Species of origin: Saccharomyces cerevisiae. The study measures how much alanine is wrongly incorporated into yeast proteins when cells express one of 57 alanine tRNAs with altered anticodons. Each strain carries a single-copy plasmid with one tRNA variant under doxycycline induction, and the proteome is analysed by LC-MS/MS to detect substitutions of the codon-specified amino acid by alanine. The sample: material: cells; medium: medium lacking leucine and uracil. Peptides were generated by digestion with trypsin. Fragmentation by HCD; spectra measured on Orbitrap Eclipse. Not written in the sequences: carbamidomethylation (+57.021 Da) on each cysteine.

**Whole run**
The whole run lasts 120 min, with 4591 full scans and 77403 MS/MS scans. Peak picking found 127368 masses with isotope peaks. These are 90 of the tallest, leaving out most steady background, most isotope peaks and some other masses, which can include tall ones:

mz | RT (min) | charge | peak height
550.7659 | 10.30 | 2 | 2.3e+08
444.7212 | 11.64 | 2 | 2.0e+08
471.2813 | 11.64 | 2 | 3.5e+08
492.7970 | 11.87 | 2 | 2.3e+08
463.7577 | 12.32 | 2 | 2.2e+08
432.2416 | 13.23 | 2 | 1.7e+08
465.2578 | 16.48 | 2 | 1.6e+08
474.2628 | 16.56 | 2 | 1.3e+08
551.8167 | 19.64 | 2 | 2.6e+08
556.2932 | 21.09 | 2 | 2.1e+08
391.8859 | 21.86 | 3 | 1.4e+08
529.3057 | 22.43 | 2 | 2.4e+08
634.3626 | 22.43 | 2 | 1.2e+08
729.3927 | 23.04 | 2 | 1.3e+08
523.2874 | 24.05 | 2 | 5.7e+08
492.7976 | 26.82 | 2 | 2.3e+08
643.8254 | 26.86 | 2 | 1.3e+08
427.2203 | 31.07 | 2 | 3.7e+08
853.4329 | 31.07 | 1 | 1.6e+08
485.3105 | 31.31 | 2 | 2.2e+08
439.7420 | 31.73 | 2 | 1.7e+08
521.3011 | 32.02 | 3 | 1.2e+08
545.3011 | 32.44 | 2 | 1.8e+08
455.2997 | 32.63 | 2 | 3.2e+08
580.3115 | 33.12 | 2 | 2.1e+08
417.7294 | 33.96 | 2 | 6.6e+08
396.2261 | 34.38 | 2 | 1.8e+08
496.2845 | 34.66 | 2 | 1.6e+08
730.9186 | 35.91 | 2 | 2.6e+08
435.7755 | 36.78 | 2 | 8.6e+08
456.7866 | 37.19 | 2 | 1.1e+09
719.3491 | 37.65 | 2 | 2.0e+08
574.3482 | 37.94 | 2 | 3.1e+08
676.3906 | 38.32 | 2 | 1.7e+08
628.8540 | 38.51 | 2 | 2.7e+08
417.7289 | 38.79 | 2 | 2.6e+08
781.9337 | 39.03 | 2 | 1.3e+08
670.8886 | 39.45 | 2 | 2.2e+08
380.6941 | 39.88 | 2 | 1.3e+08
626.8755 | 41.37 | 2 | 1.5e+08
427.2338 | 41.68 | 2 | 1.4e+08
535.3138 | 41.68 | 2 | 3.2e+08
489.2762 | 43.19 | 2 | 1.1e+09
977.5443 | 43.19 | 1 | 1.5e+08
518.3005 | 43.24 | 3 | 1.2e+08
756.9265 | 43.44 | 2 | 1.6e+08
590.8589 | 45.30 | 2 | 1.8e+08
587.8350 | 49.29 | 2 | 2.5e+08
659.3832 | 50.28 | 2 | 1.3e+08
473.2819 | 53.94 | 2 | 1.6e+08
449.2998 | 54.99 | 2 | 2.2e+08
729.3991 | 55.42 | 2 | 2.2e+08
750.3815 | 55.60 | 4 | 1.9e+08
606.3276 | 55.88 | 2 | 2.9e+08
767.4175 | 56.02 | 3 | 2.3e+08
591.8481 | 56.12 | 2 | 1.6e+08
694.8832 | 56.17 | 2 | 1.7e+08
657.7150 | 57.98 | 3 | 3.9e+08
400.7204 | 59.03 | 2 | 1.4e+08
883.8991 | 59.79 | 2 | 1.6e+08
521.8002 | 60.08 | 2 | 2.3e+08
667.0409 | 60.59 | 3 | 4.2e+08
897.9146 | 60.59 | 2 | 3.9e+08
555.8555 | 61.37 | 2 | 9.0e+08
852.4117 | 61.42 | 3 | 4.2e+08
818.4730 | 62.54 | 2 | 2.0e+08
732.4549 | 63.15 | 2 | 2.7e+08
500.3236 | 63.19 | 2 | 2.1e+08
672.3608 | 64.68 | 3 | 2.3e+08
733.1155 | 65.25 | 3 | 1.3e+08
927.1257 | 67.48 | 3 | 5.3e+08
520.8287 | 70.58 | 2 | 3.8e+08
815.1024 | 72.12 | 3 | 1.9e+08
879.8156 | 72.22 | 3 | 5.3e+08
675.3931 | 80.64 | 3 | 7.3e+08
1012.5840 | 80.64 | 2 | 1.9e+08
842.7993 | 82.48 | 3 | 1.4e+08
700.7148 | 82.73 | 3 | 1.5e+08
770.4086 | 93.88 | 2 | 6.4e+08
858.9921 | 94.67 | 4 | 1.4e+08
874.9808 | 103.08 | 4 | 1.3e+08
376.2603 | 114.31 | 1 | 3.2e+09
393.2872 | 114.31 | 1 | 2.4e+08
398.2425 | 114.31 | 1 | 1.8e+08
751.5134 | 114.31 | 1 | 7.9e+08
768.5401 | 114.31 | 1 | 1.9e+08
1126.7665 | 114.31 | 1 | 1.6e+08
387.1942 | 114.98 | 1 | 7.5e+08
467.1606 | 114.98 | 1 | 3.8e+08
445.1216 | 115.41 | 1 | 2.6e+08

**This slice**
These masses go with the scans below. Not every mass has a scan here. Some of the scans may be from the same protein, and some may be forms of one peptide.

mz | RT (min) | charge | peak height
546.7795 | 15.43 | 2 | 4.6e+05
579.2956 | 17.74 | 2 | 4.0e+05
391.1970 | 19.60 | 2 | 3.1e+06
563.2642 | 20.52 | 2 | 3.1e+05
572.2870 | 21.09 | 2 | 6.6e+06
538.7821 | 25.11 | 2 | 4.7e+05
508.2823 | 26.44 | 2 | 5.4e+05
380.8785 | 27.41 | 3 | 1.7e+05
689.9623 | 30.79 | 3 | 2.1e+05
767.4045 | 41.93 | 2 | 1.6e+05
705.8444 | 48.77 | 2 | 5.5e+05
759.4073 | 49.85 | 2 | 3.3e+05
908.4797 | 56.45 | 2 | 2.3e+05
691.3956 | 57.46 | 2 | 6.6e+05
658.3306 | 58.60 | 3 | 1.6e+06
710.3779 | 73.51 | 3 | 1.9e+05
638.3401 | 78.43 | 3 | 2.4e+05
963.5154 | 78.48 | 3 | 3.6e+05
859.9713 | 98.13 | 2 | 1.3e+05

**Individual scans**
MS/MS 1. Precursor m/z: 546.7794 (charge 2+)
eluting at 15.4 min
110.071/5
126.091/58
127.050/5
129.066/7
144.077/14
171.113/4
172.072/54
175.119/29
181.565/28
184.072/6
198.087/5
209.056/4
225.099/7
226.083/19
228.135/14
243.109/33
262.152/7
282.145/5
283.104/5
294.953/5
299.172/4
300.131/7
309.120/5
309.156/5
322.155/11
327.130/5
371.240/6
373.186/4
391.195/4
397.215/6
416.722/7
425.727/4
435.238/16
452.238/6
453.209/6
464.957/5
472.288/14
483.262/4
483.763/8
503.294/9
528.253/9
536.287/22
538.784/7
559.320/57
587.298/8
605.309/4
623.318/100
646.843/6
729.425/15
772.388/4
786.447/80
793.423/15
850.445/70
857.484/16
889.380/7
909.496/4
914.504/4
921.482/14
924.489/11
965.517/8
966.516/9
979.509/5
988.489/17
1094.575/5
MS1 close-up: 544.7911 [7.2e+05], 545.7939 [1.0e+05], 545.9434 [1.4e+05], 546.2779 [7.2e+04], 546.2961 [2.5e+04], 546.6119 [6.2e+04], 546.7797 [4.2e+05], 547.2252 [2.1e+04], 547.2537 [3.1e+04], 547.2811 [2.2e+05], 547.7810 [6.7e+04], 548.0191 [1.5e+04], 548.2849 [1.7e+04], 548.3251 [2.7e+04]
First choice: NGAGK(+42.01)STLM(+15.99)R
Confidence: 99%
Next best: none found
Annotation:
y1: 175.12
y2: 322.16
y3: 435.24
y4: 536.29
y5: 623.32
y6: 793.42
y6(2+): 397.22
y7: 850.45
y7(2+): 425.73
y8: 921.48
b2: 172.07
b3: 243.11
b4: 300.13
y3-64: 371.24
y4-64: 472.29
y5-64: 559.32
y5-18: 605.31
y6-64: 729.43
y7-64: 786.45
y7-18(2+): 416.72
y8-64: 857.48
y8-18(2+): 452.24
y9-64: 914.50
b3-18: 225.10
b3-17: 226.08
b4-17: 283.10
b5-17: 453.21
a2: 144.08
internal GA: 129.07
internal GK(+42.01): 228.14
internal AGK(+42.01): 299.17
K(ac)-17 immonium: 126.09

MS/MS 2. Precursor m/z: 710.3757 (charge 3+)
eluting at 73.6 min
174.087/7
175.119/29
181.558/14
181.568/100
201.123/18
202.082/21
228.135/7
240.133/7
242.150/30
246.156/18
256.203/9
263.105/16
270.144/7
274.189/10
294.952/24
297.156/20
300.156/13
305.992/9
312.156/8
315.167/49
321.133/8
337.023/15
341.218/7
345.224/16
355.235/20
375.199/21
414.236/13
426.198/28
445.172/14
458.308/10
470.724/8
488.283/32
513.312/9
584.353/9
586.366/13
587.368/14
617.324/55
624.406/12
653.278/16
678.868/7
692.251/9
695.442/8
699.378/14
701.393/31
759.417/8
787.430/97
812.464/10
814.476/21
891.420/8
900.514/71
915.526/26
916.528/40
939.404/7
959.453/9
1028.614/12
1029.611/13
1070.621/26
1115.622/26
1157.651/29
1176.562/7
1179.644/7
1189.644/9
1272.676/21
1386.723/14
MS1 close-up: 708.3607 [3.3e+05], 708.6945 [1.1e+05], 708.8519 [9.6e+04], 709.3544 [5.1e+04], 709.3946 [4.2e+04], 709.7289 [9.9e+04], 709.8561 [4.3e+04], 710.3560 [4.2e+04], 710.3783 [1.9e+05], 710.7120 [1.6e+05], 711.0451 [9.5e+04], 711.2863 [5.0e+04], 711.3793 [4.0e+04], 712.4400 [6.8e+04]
First choice: NSLVESLNDSK(+42.01)IK(+42.01)ELEAR
Confidence: 90%
Next best: none found
Annotation:
y1: 175.12
y2: 246.16
y3: 375.20
y4: 488.28
y5: 617.32
y6: 787.43
y7: 900.51
y8: 1070.62
y9: 1157.65
y10: 1272.68
y11: 1386.72
b2: 202.08
b3: 315.17
b4: 414.24
b3-18: 297.16
a2: 174.09
internal SL: 201.12
internal LN: 228.14
internal K(+42.01)E: 300.16

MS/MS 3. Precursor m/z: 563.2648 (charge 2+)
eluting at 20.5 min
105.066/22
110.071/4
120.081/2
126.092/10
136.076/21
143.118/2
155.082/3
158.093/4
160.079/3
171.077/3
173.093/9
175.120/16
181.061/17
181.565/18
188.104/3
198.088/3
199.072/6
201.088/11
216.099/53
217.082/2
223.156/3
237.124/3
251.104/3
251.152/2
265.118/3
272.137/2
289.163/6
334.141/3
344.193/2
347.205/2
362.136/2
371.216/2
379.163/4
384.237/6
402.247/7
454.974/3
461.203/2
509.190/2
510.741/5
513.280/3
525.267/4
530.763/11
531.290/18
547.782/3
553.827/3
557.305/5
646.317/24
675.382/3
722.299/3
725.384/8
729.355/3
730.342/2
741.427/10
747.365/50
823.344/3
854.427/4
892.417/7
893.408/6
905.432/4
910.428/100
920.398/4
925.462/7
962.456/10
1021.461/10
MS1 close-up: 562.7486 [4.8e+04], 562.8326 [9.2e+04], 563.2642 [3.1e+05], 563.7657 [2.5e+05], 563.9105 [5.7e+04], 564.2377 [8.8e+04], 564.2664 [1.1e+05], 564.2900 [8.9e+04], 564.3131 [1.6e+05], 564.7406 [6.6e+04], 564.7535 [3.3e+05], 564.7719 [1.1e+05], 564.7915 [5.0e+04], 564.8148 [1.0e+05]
First choice: SQYTDEINR
Confidence: 99%
Next best: none found
Annotation:
y1: 175.12
y2: 289.16
y3: 402.25
y4: 531.29
y5: 646.32
y6: 747.37
y7: 910.43
b2: 216.10
b3: 379.16
y1-17: 158.09
y2-17: 272.14
y3-18: 384.24
y4-18: 513.28
y6-18: 729.36
y6-17: 730.34
y7-18: 892.42
y7-17: 893.41
y8-17: 1021.46
y8-18(2+): 510.74
b2-18: 198.09
b2-17: 199.07
b3-17: 362.14
a2: 188.10
internal TD: 217.08
internal YT-28: 237.12
internal YT: 265.12
internal YTDE: 509.19
Y immonium: 136.08
Another precursor seems to contribute: AEAESLYQSK, 2+, precursor 563.28. Ions: b2 201.09, y4 525.27, y6 725.38, y7 854.43, y8 925.46

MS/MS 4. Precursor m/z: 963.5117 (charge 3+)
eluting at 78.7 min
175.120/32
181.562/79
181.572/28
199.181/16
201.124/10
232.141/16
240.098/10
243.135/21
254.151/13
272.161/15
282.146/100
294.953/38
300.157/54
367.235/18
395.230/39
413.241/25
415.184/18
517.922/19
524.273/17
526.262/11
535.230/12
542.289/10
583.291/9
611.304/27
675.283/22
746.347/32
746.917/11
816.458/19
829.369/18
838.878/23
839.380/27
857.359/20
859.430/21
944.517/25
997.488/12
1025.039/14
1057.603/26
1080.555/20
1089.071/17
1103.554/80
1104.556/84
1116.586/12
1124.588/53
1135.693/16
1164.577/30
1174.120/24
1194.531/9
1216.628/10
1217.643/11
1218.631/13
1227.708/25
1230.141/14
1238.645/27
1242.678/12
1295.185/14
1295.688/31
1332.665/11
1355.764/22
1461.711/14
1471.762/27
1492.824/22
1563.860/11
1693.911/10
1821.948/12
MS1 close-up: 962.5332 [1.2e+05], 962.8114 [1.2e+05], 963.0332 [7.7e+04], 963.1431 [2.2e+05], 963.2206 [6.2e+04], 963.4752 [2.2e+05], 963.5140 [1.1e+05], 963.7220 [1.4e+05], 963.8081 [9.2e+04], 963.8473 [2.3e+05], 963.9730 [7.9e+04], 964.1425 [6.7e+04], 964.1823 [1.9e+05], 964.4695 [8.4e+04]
First choice: EK(+42.01)LEVAQNLEEAHQK(+42.01)IQGLQETIR
Confidence: 90%
Next best: none found
Annotation:
y1: 175.12
y7: 816.46
y8: 944.52
y9: 1057.60
y10: 1227.71
y11: 1355.76
y12: 1492.82
y12(2+): 746.92
y13: 1563.86
y15: 1821.95
y17(2+): 1025.04
y18(2+): 1089.07
y19(2+): 1124.59
y20(2+): 1174.12
y21(2+): 1238.65
y22(2+): 1295.19
b2: 300.16
b3: 413.24
y18-17(2+): 1080.56
y21-17(2+): 1230.14
b2-18: 282.15
b3-18: 395.23
b4-18: 524.27
a2: 272.16
internal LE: 243.14
y22(2+) 13C: 1295.69

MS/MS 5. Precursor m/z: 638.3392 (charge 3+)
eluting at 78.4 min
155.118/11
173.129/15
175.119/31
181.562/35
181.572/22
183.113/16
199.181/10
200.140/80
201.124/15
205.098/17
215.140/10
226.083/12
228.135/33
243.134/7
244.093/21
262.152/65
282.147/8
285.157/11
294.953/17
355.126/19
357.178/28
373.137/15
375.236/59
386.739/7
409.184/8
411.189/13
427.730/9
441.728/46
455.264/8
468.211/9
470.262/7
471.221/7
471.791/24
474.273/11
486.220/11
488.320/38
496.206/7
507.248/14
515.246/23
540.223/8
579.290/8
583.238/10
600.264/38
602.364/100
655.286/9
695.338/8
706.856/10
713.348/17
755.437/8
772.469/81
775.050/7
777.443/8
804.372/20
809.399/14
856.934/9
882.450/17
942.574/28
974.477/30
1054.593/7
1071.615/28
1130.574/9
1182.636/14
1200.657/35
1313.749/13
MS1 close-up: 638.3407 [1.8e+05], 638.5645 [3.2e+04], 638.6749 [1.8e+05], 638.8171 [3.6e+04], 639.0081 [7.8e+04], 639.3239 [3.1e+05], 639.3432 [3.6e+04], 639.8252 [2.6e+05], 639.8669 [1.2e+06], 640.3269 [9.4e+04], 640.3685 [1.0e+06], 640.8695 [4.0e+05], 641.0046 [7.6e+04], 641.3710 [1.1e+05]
First choice: NLENEIEEK(+42.01)K(+42.01)NLISR
Confidence: 90%
Next best: none found
Annotation:
y1: 175.12
y2: 262.15
y3: 375.24
y4: 488.32
y5: 602.36
y6: 772.47
y6(2+): 386.74
y7: 942.57
y7(2+): 471.79
y8: 1071.62
y9: 1200.66
y10: 1313.75
b2: 228.14
b3: 357.18
b4: 471.22
b5: 600.26
b6: 713.35
y6-17: 755.44
y8-17: 1054.59
b5-17: 583.24
b6-18: 695.34
a2: 200.14
internal IS-28: 173.13
internal IS-18: 183.11
internal IS: 201.12
internal LE-28: 215.14
internal EN-18: 226.08
internal LE: 243.13
internal EN: 244.09
internal K(+42.01)N: 285.16
internal ENE-18: 355.13
internal ENE: 373.14
internal K(+42.01)K(+42.01)N: 455.26
internal EK(+42.01)K(+42.01): 470.26
internal LENE: 486.22

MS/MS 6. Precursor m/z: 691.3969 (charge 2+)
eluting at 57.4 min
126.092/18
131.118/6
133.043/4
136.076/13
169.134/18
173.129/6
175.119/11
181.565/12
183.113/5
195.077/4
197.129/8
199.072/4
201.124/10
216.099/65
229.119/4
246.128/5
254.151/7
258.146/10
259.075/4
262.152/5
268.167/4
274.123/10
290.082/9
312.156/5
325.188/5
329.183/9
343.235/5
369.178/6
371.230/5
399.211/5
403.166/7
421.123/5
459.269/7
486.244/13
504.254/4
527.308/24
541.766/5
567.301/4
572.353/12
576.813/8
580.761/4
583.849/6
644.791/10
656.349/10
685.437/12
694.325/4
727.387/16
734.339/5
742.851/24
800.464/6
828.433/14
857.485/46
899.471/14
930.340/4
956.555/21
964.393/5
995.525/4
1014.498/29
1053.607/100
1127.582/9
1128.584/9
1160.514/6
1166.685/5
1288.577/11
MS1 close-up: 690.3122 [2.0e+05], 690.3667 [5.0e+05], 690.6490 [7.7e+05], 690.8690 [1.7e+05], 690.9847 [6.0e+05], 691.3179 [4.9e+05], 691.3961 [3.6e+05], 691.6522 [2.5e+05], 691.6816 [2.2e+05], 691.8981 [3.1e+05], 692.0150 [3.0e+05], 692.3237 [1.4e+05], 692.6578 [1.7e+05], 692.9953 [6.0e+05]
First choice: TNLPVGDIIK(+42.01)NR
Confidence: 99%
Next best: none found
Annotation:
y1: 175.12
y3: 459.27
y4: 572.35
y5: 685.44
y6: 800.46
y7: 857.49
y8: 956.56
y9: 1053.61
y9(2+): 527.31
y10: 1166.69
y10(2+): 583.85
b2: 216.10
b3: 329.18
b2-17: 199.07
b3-17: 312.16
internal PV-28: 169.13
internal PV: 197.13
internal DI-28: 201.12
internal DI: 229.12
internal PVG: 254.15
internal NLP: 325.19
internal PVGD: 369.18
K(ac)-17 immonium: 126.09

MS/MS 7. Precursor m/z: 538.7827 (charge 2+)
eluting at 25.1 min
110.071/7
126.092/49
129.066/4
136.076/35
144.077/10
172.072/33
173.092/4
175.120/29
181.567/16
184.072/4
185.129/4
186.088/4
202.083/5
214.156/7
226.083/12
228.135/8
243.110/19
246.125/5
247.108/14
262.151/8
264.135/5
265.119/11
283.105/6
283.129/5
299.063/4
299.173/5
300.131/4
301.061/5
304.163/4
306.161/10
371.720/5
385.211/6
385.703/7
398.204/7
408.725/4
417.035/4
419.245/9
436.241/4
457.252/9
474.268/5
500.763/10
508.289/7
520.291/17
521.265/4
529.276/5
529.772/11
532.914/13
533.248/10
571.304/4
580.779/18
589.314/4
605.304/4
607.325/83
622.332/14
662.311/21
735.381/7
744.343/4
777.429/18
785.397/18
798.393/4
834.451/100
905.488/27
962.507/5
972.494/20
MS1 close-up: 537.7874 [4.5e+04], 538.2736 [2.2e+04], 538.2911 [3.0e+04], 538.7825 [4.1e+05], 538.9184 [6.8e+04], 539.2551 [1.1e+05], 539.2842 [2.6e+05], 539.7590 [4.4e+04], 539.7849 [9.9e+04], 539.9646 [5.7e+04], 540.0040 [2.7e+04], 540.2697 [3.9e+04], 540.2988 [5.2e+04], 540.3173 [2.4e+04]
Relative to scan 1, the neutral mass is about 15.99 Da lighter. Shared peaks include that scan's b2, b3, b4 and y1. Moved by the same mass: that scan's y2 to 306.16, y3 to 419.25, y4 to 520.29, y5 to 607.33, y6 to 777.43.
First choice: NGAGK(+42.01)STLMR
Confidence: 99%
Next best: none found
Annotation:
y1: 175.12
y2: 306.16
y3: 419.25
y4: 520.29
y5: 607.33
y5(2+): 304.16
y6: 777.43
y7: 834.45
y8: 905.49
y9: 962.51
b2: 172.07
b3: 243.11
b4: 300.13
y5-18: 589.31
y7-18(2+): 408.73
b3-17: 226.08
b4-17: 283.11
a2: 144.08
precursor-18(2+): 529.77
internal GA: 129.07
internal GAG: 186.09
internal GK(+42.01): 228.14
internal AGK(+42.01): 299.17
K(ac)-17 immonium: 126.09

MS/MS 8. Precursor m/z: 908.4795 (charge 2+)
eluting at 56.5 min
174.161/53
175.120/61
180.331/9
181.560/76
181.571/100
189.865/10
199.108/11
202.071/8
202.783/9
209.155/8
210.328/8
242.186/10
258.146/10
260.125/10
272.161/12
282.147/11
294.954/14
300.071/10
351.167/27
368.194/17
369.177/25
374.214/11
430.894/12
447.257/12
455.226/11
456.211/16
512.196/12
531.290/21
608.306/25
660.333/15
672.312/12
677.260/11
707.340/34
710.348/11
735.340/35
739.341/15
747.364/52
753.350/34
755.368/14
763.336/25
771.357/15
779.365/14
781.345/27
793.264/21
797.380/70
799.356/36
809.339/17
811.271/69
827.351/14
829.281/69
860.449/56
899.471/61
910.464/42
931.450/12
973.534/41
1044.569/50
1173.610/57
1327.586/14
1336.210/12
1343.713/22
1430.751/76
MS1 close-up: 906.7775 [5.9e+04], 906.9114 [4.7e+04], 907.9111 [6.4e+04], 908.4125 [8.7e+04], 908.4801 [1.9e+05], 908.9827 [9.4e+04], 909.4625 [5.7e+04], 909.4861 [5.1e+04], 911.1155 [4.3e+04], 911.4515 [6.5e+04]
First choice: QSK(+42.01)SK(+42.01)EALLSEQLDR
Confidence: 90%
Next best: none found
Annotation:
y1: 175.12
y4: 531.29
y5: 660.33
y6: 747.36
y7: 860.45
y8: 973.53
y9: 1044.57
y10: 1173.61
y11: 1343.71
y12: 1430.75
b3-18: 368.19
b3-17: 369.18
b4-18: 455.23
b4-17: 456.21
precursor-18(2+): 899.47

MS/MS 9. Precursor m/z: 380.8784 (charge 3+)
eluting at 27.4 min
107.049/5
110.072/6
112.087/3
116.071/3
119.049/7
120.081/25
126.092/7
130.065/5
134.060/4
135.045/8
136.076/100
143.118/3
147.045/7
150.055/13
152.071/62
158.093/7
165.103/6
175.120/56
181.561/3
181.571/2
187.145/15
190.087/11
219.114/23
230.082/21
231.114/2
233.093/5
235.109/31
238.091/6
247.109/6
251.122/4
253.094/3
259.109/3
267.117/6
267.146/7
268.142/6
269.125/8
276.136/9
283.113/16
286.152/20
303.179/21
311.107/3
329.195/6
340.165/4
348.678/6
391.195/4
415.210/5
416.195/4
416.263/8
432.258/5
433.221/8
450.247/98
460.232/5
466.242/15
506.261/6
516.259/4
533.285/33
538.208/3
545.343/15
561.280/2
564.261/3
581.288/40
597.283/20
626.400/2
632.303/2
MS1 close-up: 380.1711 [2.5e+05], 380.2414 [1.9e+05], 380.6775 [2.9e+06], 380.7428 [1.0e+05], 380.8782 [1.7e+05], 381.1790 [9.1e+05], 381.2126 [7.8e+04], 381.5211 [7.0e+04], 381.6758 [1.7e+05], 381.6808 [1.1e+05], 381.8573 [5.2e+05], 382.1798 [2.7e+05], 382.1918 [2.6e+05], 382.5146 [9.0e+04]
First choice: no confident match

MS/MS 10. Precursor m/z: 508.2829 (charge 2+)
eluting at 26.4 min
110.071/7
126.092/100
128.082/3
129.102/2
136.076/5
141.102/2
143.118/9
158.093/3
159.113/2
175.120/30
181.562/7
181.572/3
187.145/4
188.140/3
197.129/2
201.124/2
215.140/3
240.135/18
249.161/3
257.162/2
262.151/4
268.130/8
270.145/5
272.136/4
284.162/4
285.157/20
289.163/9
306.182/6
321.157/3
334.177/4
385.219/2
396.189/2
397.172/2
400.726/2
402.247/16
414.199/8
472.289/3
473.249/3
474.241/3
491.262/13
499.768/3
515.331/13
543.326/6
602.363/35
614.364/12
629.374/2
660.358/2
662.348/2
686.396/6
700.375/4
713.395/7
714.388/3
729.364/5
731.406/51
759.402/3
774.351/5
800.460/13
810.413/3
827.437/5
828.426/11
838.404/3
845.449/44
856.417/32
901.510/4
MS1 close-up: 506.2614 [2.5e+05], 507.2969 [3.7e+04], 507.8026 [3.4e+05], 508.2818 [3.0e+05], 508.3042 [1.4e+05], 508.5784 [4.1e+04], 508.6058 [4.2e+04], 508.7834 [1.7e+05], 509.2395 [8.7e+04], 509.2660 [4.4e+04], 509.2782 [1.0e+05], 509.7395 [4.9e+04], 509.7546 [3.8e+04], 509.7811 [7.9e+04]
First choice: K(+42.01)NESLLNR
Confidence: 99%
Next best: none found
Annotation:
y1: 175.12
y2: 289.16
y3: 402.25
y4: 515.33
y5: 602.36
y6: 731.41
y7: 845.45
b2: 285.16
b3: 414.20
y1-17: 158.09
y2-17: 272.14
y3-17: 385.22
y6-18: 713.40
y7-18: 827.44
y7-17: 828.43
b2-17: 268.13
b3-18: 396.19
b3-17: 397.17
a1: 143.12
a2: 257.16
precursor-17(2+): 499.77
internal SL: 201.12
K(ac)-17 immonium: 126.09
Another precursor seems to contribute: ITSVAATPVR, 2+, precursor 507.80. Ions: b2 215.14, y4 472.29, y5 543.33, y6 614.36, y8 800.46, y9 901.51

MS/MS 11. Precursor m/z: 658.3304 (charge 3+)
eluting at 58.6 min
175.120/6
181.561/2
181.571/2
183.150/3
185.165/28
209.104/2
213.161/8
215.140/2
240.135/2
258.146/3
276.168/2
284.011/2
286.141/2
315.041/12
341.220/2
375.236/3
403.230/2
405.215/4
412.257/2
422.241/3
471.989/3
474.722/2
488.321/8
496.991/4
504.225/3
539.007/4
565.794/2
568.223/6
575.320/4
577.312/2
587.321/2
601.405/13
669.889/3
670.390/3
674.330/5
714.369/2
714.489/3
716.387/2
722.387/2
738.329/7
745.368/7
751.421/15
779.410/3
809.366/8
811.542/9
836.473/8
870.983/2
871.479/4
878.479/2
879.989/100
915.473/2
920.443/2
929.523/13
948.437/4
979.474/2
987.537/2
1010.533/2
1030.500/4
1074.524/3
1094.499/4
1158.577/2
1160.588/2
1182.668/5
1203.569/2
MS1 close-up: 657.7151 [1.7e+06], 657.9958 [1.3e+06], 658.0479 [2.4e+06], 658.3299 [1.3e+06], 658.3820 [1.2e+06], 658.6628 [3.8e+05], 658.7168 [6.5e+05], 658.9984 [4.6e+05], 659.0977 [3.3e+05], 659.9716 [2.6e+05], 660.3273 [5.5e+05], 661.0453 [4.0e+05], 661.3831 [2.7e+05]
First choice: AHYDAENAISALHSK(+42.01)FR picked at isotope +1
Confidence: 30%
Next best: something else 70%
Annotation:
y1: 175.12
y5: 716.39
y8: 987.54
b2: 209.10

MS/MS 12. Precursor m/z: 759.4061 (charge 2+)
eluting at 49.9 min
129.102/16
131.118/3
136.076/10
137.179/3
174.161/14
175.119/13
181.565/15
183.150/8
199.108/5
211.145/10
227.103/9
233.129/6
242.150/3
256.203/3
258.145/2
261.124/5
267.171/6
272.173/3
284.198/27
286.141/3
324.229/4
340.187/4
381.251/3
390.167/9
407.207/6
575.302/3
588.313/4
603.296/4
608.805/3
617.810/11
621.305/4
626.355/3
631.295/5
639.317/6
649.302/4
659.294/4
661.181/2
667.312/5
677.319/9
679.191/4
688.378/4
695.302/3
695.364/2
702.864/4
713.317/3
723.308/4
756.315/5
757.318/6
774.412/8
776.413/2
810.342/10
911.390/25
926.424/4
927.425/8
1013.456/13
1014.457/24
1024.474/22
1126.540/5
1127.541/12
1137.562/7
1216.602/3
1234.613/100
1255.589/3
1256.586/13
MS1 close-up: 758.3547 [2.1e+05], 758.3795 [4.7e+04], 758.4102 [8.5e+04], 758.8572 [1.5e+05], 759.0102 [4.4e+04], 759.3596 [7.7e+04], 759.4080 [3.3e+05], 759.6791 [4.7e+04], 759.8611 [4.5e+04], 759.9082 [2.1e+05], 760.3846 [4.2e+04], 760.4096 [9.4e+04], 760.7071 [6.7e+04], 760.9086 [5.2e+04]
First choice: IK(+42.01)PLLTSSNDMTR
Confidence: 99%
Next best: none found
Annotation:
y1: 175.12
y3: 407.21
y6: 723.31
y7: 810.34
y8: 911.39
y9: 1024.47
y10: 1137.56
y11: 1234.61
y11(2+): 617.81
y12(2+): 702.86
b2: 284.20
b3: 381.25
y11-18: 1216.60
y11-18(2+): 608.81
b2-17: 267.17
a2: 256.20
internal PL-28: 183.15
internal PL: 211.15
internal PLL: 324.23
Another precursor seems to contribute: YPEISGLYSSEDR, 2+, precursor 758.35. Ions: b2 261.12, b3 390.17, y6 756.32, y8 926.42, y9 1013.46, y10 1126.54, y11 1255.59

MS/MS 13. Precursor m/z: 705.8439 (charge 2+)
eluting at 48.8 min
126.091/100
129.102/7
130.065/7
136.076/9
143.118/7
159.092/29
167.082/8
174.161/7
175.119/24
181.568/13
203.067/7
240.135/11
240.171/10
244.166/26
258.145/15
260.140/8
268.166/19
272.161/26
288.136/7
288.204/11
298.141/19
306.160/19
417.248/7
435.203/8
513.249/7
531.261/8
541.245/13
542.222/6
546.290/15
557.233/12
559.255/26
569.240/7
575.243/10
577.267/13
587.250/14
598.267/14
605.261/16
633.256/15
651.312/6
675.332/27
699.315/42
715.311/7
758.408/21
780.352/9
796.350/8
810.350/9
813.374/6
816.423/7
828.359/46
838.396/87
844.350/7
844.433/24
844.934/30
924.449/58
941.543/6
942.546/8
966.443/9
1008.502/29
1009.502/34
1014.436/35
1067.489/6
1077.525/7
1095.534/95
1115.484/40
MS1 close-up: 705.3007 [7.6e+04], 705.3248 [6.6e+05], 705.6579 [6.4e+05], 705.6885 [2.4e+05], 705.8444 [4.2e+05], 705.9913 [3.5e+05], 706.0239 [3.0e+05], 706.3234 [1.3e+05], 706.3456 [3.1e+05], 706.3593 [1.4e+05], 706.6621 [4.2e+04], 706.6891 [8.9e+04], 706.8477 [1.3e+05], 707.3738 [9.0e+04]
First choice: DSISK(+42.01)YEEEIR
Confidence: 99%
Next best: none found
Annotation:
y1: 175.12
y2: 288.20
y3: 417.25
y4: 546.29
y5: 675.33
y6: 838.40
y7: 1008.50
y8: 1095.53
b2: 203.07
y8-18: 1077.53
b3-18: 298.14
K(ac)-17 immonium: 126.09
Y immonium: 136.08
K(ac) immonium: 143.12
y7 13C: 1009.50

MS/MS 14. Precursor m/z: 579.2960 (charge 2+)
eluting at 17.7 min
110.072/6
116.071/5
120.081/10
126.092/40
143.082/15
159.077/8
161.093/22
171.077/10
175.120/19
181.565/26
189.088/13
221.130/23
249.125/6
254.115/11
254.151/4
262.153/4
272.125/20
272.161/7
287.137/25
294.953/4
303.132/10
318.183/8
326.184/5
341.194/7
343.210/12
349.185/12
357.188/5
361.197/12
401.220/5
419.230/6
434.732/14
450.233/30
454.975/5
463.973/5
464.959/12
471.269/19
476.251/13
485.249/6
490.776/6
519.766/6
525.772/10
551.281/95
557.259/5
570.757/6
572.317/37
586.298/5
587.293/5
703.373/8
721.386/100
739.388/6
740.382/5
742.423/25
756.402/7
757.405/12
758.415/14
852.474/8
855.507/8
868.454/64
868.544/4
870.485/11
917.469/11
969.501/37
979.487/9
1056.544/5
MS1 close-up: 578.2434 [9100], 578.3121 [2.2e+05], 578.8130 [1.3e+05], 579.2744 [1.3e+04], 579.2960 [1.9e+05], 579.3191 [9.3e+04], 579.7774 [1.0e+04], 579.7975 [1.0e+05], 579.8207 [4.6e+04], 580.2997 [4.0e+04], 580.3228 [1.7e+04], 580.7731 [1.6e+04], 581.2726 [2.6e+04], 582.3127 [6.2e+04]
First choice: TSTFK(+42.01)TTSSR
Confidence: 99%
Next best: none found
Annotation:
y1: 175.12
y2: 262.15
y3: 349.19
y4: 450.23
y5: 551.28
y6: 721.39
y6(2+): 361.20
y7: 868.45
y7(2+): 434.73
y8: 969.50
y9: 1056.54
b2: 189.09
y6-18: 703.37
y8-18(2+): 476.25
y9-18(2+): 519.77
b2-18: 171.08
b3-18: 272.13
a2: 161.09
internal TF-28: 221.13
internal TF: 249.13
internal K(+42.01)T-18: 254.15
internal K(+42.01)T: 272.16
internal FK(+42.01): 318.18
internal TFK(+42.01)-18: 401.22
internal TFK(+42.01): 419.23
F immonium: 120.08
K(ac)-17 immonium: 126.09

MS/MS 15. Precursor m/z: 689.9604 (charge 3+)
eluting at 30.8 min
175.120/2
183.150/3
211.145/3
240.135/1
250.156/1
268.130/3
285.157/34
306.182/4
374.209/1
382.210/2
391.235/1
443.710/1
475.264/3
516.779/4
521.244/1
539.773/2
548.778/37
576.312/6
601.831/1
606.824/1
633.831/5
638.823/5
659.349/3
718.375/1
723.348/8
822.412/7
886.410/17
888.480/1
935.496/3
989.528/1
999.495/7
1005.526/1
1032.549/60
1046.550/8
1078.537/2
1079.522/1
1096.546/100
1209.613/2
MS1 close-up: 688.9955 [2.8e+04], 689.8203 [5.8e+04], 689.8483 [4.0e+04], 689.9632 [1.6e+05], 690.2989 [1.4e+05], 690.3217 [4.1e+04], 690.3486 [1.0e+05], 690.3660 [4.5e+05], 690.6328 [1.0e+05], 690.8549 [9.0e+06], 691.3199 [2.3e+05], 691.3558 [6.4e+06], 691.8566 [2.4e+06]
First choice: NDNSGDVTHDNEFYK(+42.01)DR
Confidence: 30%
Next best: something else 70%
Annotation:
y1: 175.12

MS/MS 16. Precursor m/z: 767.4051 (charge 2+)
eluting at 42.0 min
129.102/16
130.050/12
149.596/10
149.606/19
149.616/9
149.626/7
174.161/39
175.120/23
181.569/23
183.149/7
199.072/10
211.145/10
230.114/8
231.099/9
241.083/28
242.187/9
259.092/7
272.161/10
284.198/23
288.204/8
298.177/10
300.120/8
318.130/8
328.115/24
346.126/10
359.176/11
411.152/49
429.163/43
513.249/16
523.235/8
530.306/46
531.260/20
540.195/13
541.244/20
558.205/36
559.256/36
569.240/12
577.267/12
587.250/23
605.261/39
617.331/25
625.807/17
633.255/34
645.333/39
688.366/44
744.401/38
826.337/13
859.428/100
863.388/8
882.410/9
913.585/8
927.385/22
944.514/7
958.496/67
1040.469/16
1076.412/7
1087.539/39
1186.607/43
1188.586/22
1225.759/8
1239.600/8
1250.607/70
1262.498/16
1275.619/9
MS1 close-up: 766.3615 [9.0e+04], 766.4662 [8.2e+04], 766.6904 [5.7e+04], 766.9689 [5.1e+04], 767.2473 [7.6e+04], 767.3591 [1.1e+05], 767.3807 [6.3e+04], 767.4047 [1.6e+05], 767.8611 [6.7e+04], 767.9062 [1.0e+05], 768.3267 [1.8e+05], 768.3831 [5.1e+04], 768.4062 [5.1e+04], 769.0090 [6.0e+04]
Relative to scan 12, this peptide measures about 16.00 Da heavier. Recurring here: that scan's b2 and y1. Moved by the same mass, divided by the ion's charge: that scan's y7 to 826.34, y8 to 927.39, y9 to 1040.47, y11 to 1250.61, y11(2+) to 625.81.
First choice: IK(+42.01)PLLTSSNDM(+15.99)TR
Confidence: 90%
Next best: none found
Annotation:
y1: 175.12
y7: 826.34
y8: 927.39
y9: 1040.47
y11: 1250.61
y11(2+): 625.81
b2: 284.20
y8-64: 863.39
y11-64: 1186.61

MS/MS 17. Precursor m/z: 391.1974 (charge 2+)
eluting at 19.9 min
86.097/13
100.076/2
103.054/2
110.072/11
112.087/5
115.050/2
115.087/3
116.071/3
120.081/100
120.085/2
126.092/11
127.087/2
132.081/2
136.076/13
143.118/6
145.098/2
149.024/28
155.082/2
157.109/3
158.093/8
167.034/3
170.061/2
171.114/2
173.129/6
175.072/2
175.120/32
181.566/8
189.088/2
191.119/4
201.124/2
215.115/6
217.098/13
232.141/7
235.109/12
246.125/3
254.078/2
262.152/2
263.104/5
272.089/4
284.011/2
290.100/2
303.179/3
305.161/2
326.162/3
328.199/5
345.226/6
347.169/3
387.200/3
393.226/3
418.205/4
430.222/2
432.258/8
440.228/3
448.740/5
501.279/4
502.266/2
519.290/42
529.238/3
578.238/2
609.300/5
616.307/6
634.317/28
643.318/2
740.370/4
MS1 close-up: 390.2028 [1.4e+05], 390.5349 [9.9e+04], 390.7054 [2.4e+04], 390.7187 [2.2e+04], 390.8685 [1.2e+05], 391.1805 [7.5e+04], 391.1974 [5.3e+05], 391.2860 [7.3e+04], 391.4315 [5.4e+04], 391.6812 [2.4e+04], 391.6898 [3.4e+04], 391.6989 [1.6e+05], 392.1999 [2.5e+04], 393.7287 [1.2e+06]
First choice: none found
A peptide near this m/z would explain some peaks: SWRPPQAGDR, 3+, precursor 390.53. Ions: y1 175.12, y3 347.17, y4 418.21, b3 430.22, y6 643.32, y7 740.37

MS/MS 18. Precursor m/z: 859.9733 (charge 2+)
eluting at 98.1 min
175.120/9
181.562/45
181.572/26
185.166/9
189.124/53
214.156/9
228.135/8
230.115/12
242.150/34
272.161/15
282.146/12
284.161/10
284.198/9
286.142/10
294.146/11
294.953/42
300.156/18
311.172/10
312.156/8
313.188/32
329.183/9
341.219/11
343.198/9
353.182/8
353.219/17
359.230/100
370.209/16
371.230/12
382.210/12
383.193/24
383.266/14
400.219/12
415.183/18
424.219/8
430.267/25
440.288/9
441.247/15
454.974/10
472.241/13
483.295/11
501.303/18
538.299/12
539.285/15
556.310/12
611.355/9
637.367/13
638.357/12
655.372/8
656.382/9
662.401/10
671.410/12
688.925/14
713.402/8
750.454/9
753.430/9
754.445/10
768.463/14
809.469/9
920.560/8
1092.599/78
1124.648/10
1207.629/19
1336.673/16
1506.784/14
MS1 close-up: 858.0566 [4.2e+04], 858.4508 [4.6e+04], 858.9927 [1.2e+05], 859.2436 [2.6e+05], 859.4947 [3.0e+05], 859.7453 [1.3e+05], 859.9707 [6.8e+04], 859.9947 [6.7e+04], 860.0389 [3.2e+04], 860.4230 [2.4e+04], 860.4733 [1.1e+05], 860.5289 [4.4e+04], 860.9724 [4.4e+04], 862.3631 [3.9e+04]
First choice: LVK(+42.01)EDPWFNLFIR
Confidence: 90%
Next best: none found
Annotation:
y1: 175.12
y5: 662.40
y6: 809.47
y8: 1092.60
y9: 1207.63
y10: 1336.67
y11: 1506.78
b3: 383.27
a2: 185.17

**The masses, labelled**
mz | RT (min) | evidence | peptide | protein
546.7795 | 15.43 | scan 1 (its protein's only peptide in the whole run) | NGAGK(+42.01)STLM(+15.99)R | HEF3 (or a close relative) (rests on one peptide)
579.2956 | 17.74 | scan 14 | TSTFK(+42.01)TTSSR | MYO1
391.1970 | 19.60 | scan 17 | unlabelled | -
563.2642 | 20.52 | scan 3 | SQYTDEINR | MYO1
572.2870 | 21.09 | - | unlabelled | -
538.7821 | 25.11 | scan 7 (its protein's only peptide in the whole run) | NGAGK(+42.01)STLMR | HEF3 (or a close relative) (rests on one peptide)
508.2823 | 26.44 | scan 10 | K(+42.01)NESLLNR | MYO1
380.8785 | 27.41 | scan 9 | unlabelled | -
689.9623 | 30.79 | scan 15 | NDNSGDVTHDNEFYK(+42.01)DR (only a guess) | HSV2, if the peptide is right
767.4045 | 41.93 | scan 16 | IK(+42.01)PLLTSSNDM(+15.99)TR | MYO1
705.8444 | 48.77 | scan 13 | DSISK(+42.01)YEEEIR | MYO1
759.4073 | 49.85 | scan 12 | IK(+42.01)PLLTSSNDMTR | MYO1
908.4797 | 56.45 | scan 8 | QSK(+42.01)SK(+42.01)EALLSEQLDR | MYO1
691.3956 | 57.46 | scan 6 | TNLPVGDIIK(+42.01)NR | MYO1
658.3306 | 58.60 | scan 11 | AHYDAENAISALHSK(+42.01)FR picked at isotope +1 (only a guess) | MYO1, if the peptide is right
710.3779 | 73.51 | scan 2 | NSLVESLNDSK(+42.01)IK(+42.01)ELEAR | MYO1
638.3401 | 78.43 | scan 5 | NLENEIEEK(+42.01)K(+42.01)NLISR | MYO1
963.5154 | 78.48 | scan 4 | EK(+42.01)LEVAQNLEEAHQK(+42.01)IQGLQETIR | MYO1
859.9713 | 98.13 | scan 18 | LVK(+42.01)EDPWFNLFIR | MYO1

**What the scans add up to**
- Scans 2, 3, 4, 5, 6, 8, 10, 12, 13, 14, 16 and 18: 11 peptides of Myosin-1 (MYO1, P08964). These scans cover residues 649-658, 837-862, 914-921, 946-969, 1170-1187, 1247-1261, 1394-1416, 1445-1459 and 1583-1591 of its 1928 residues. Scan 11 may belong here too.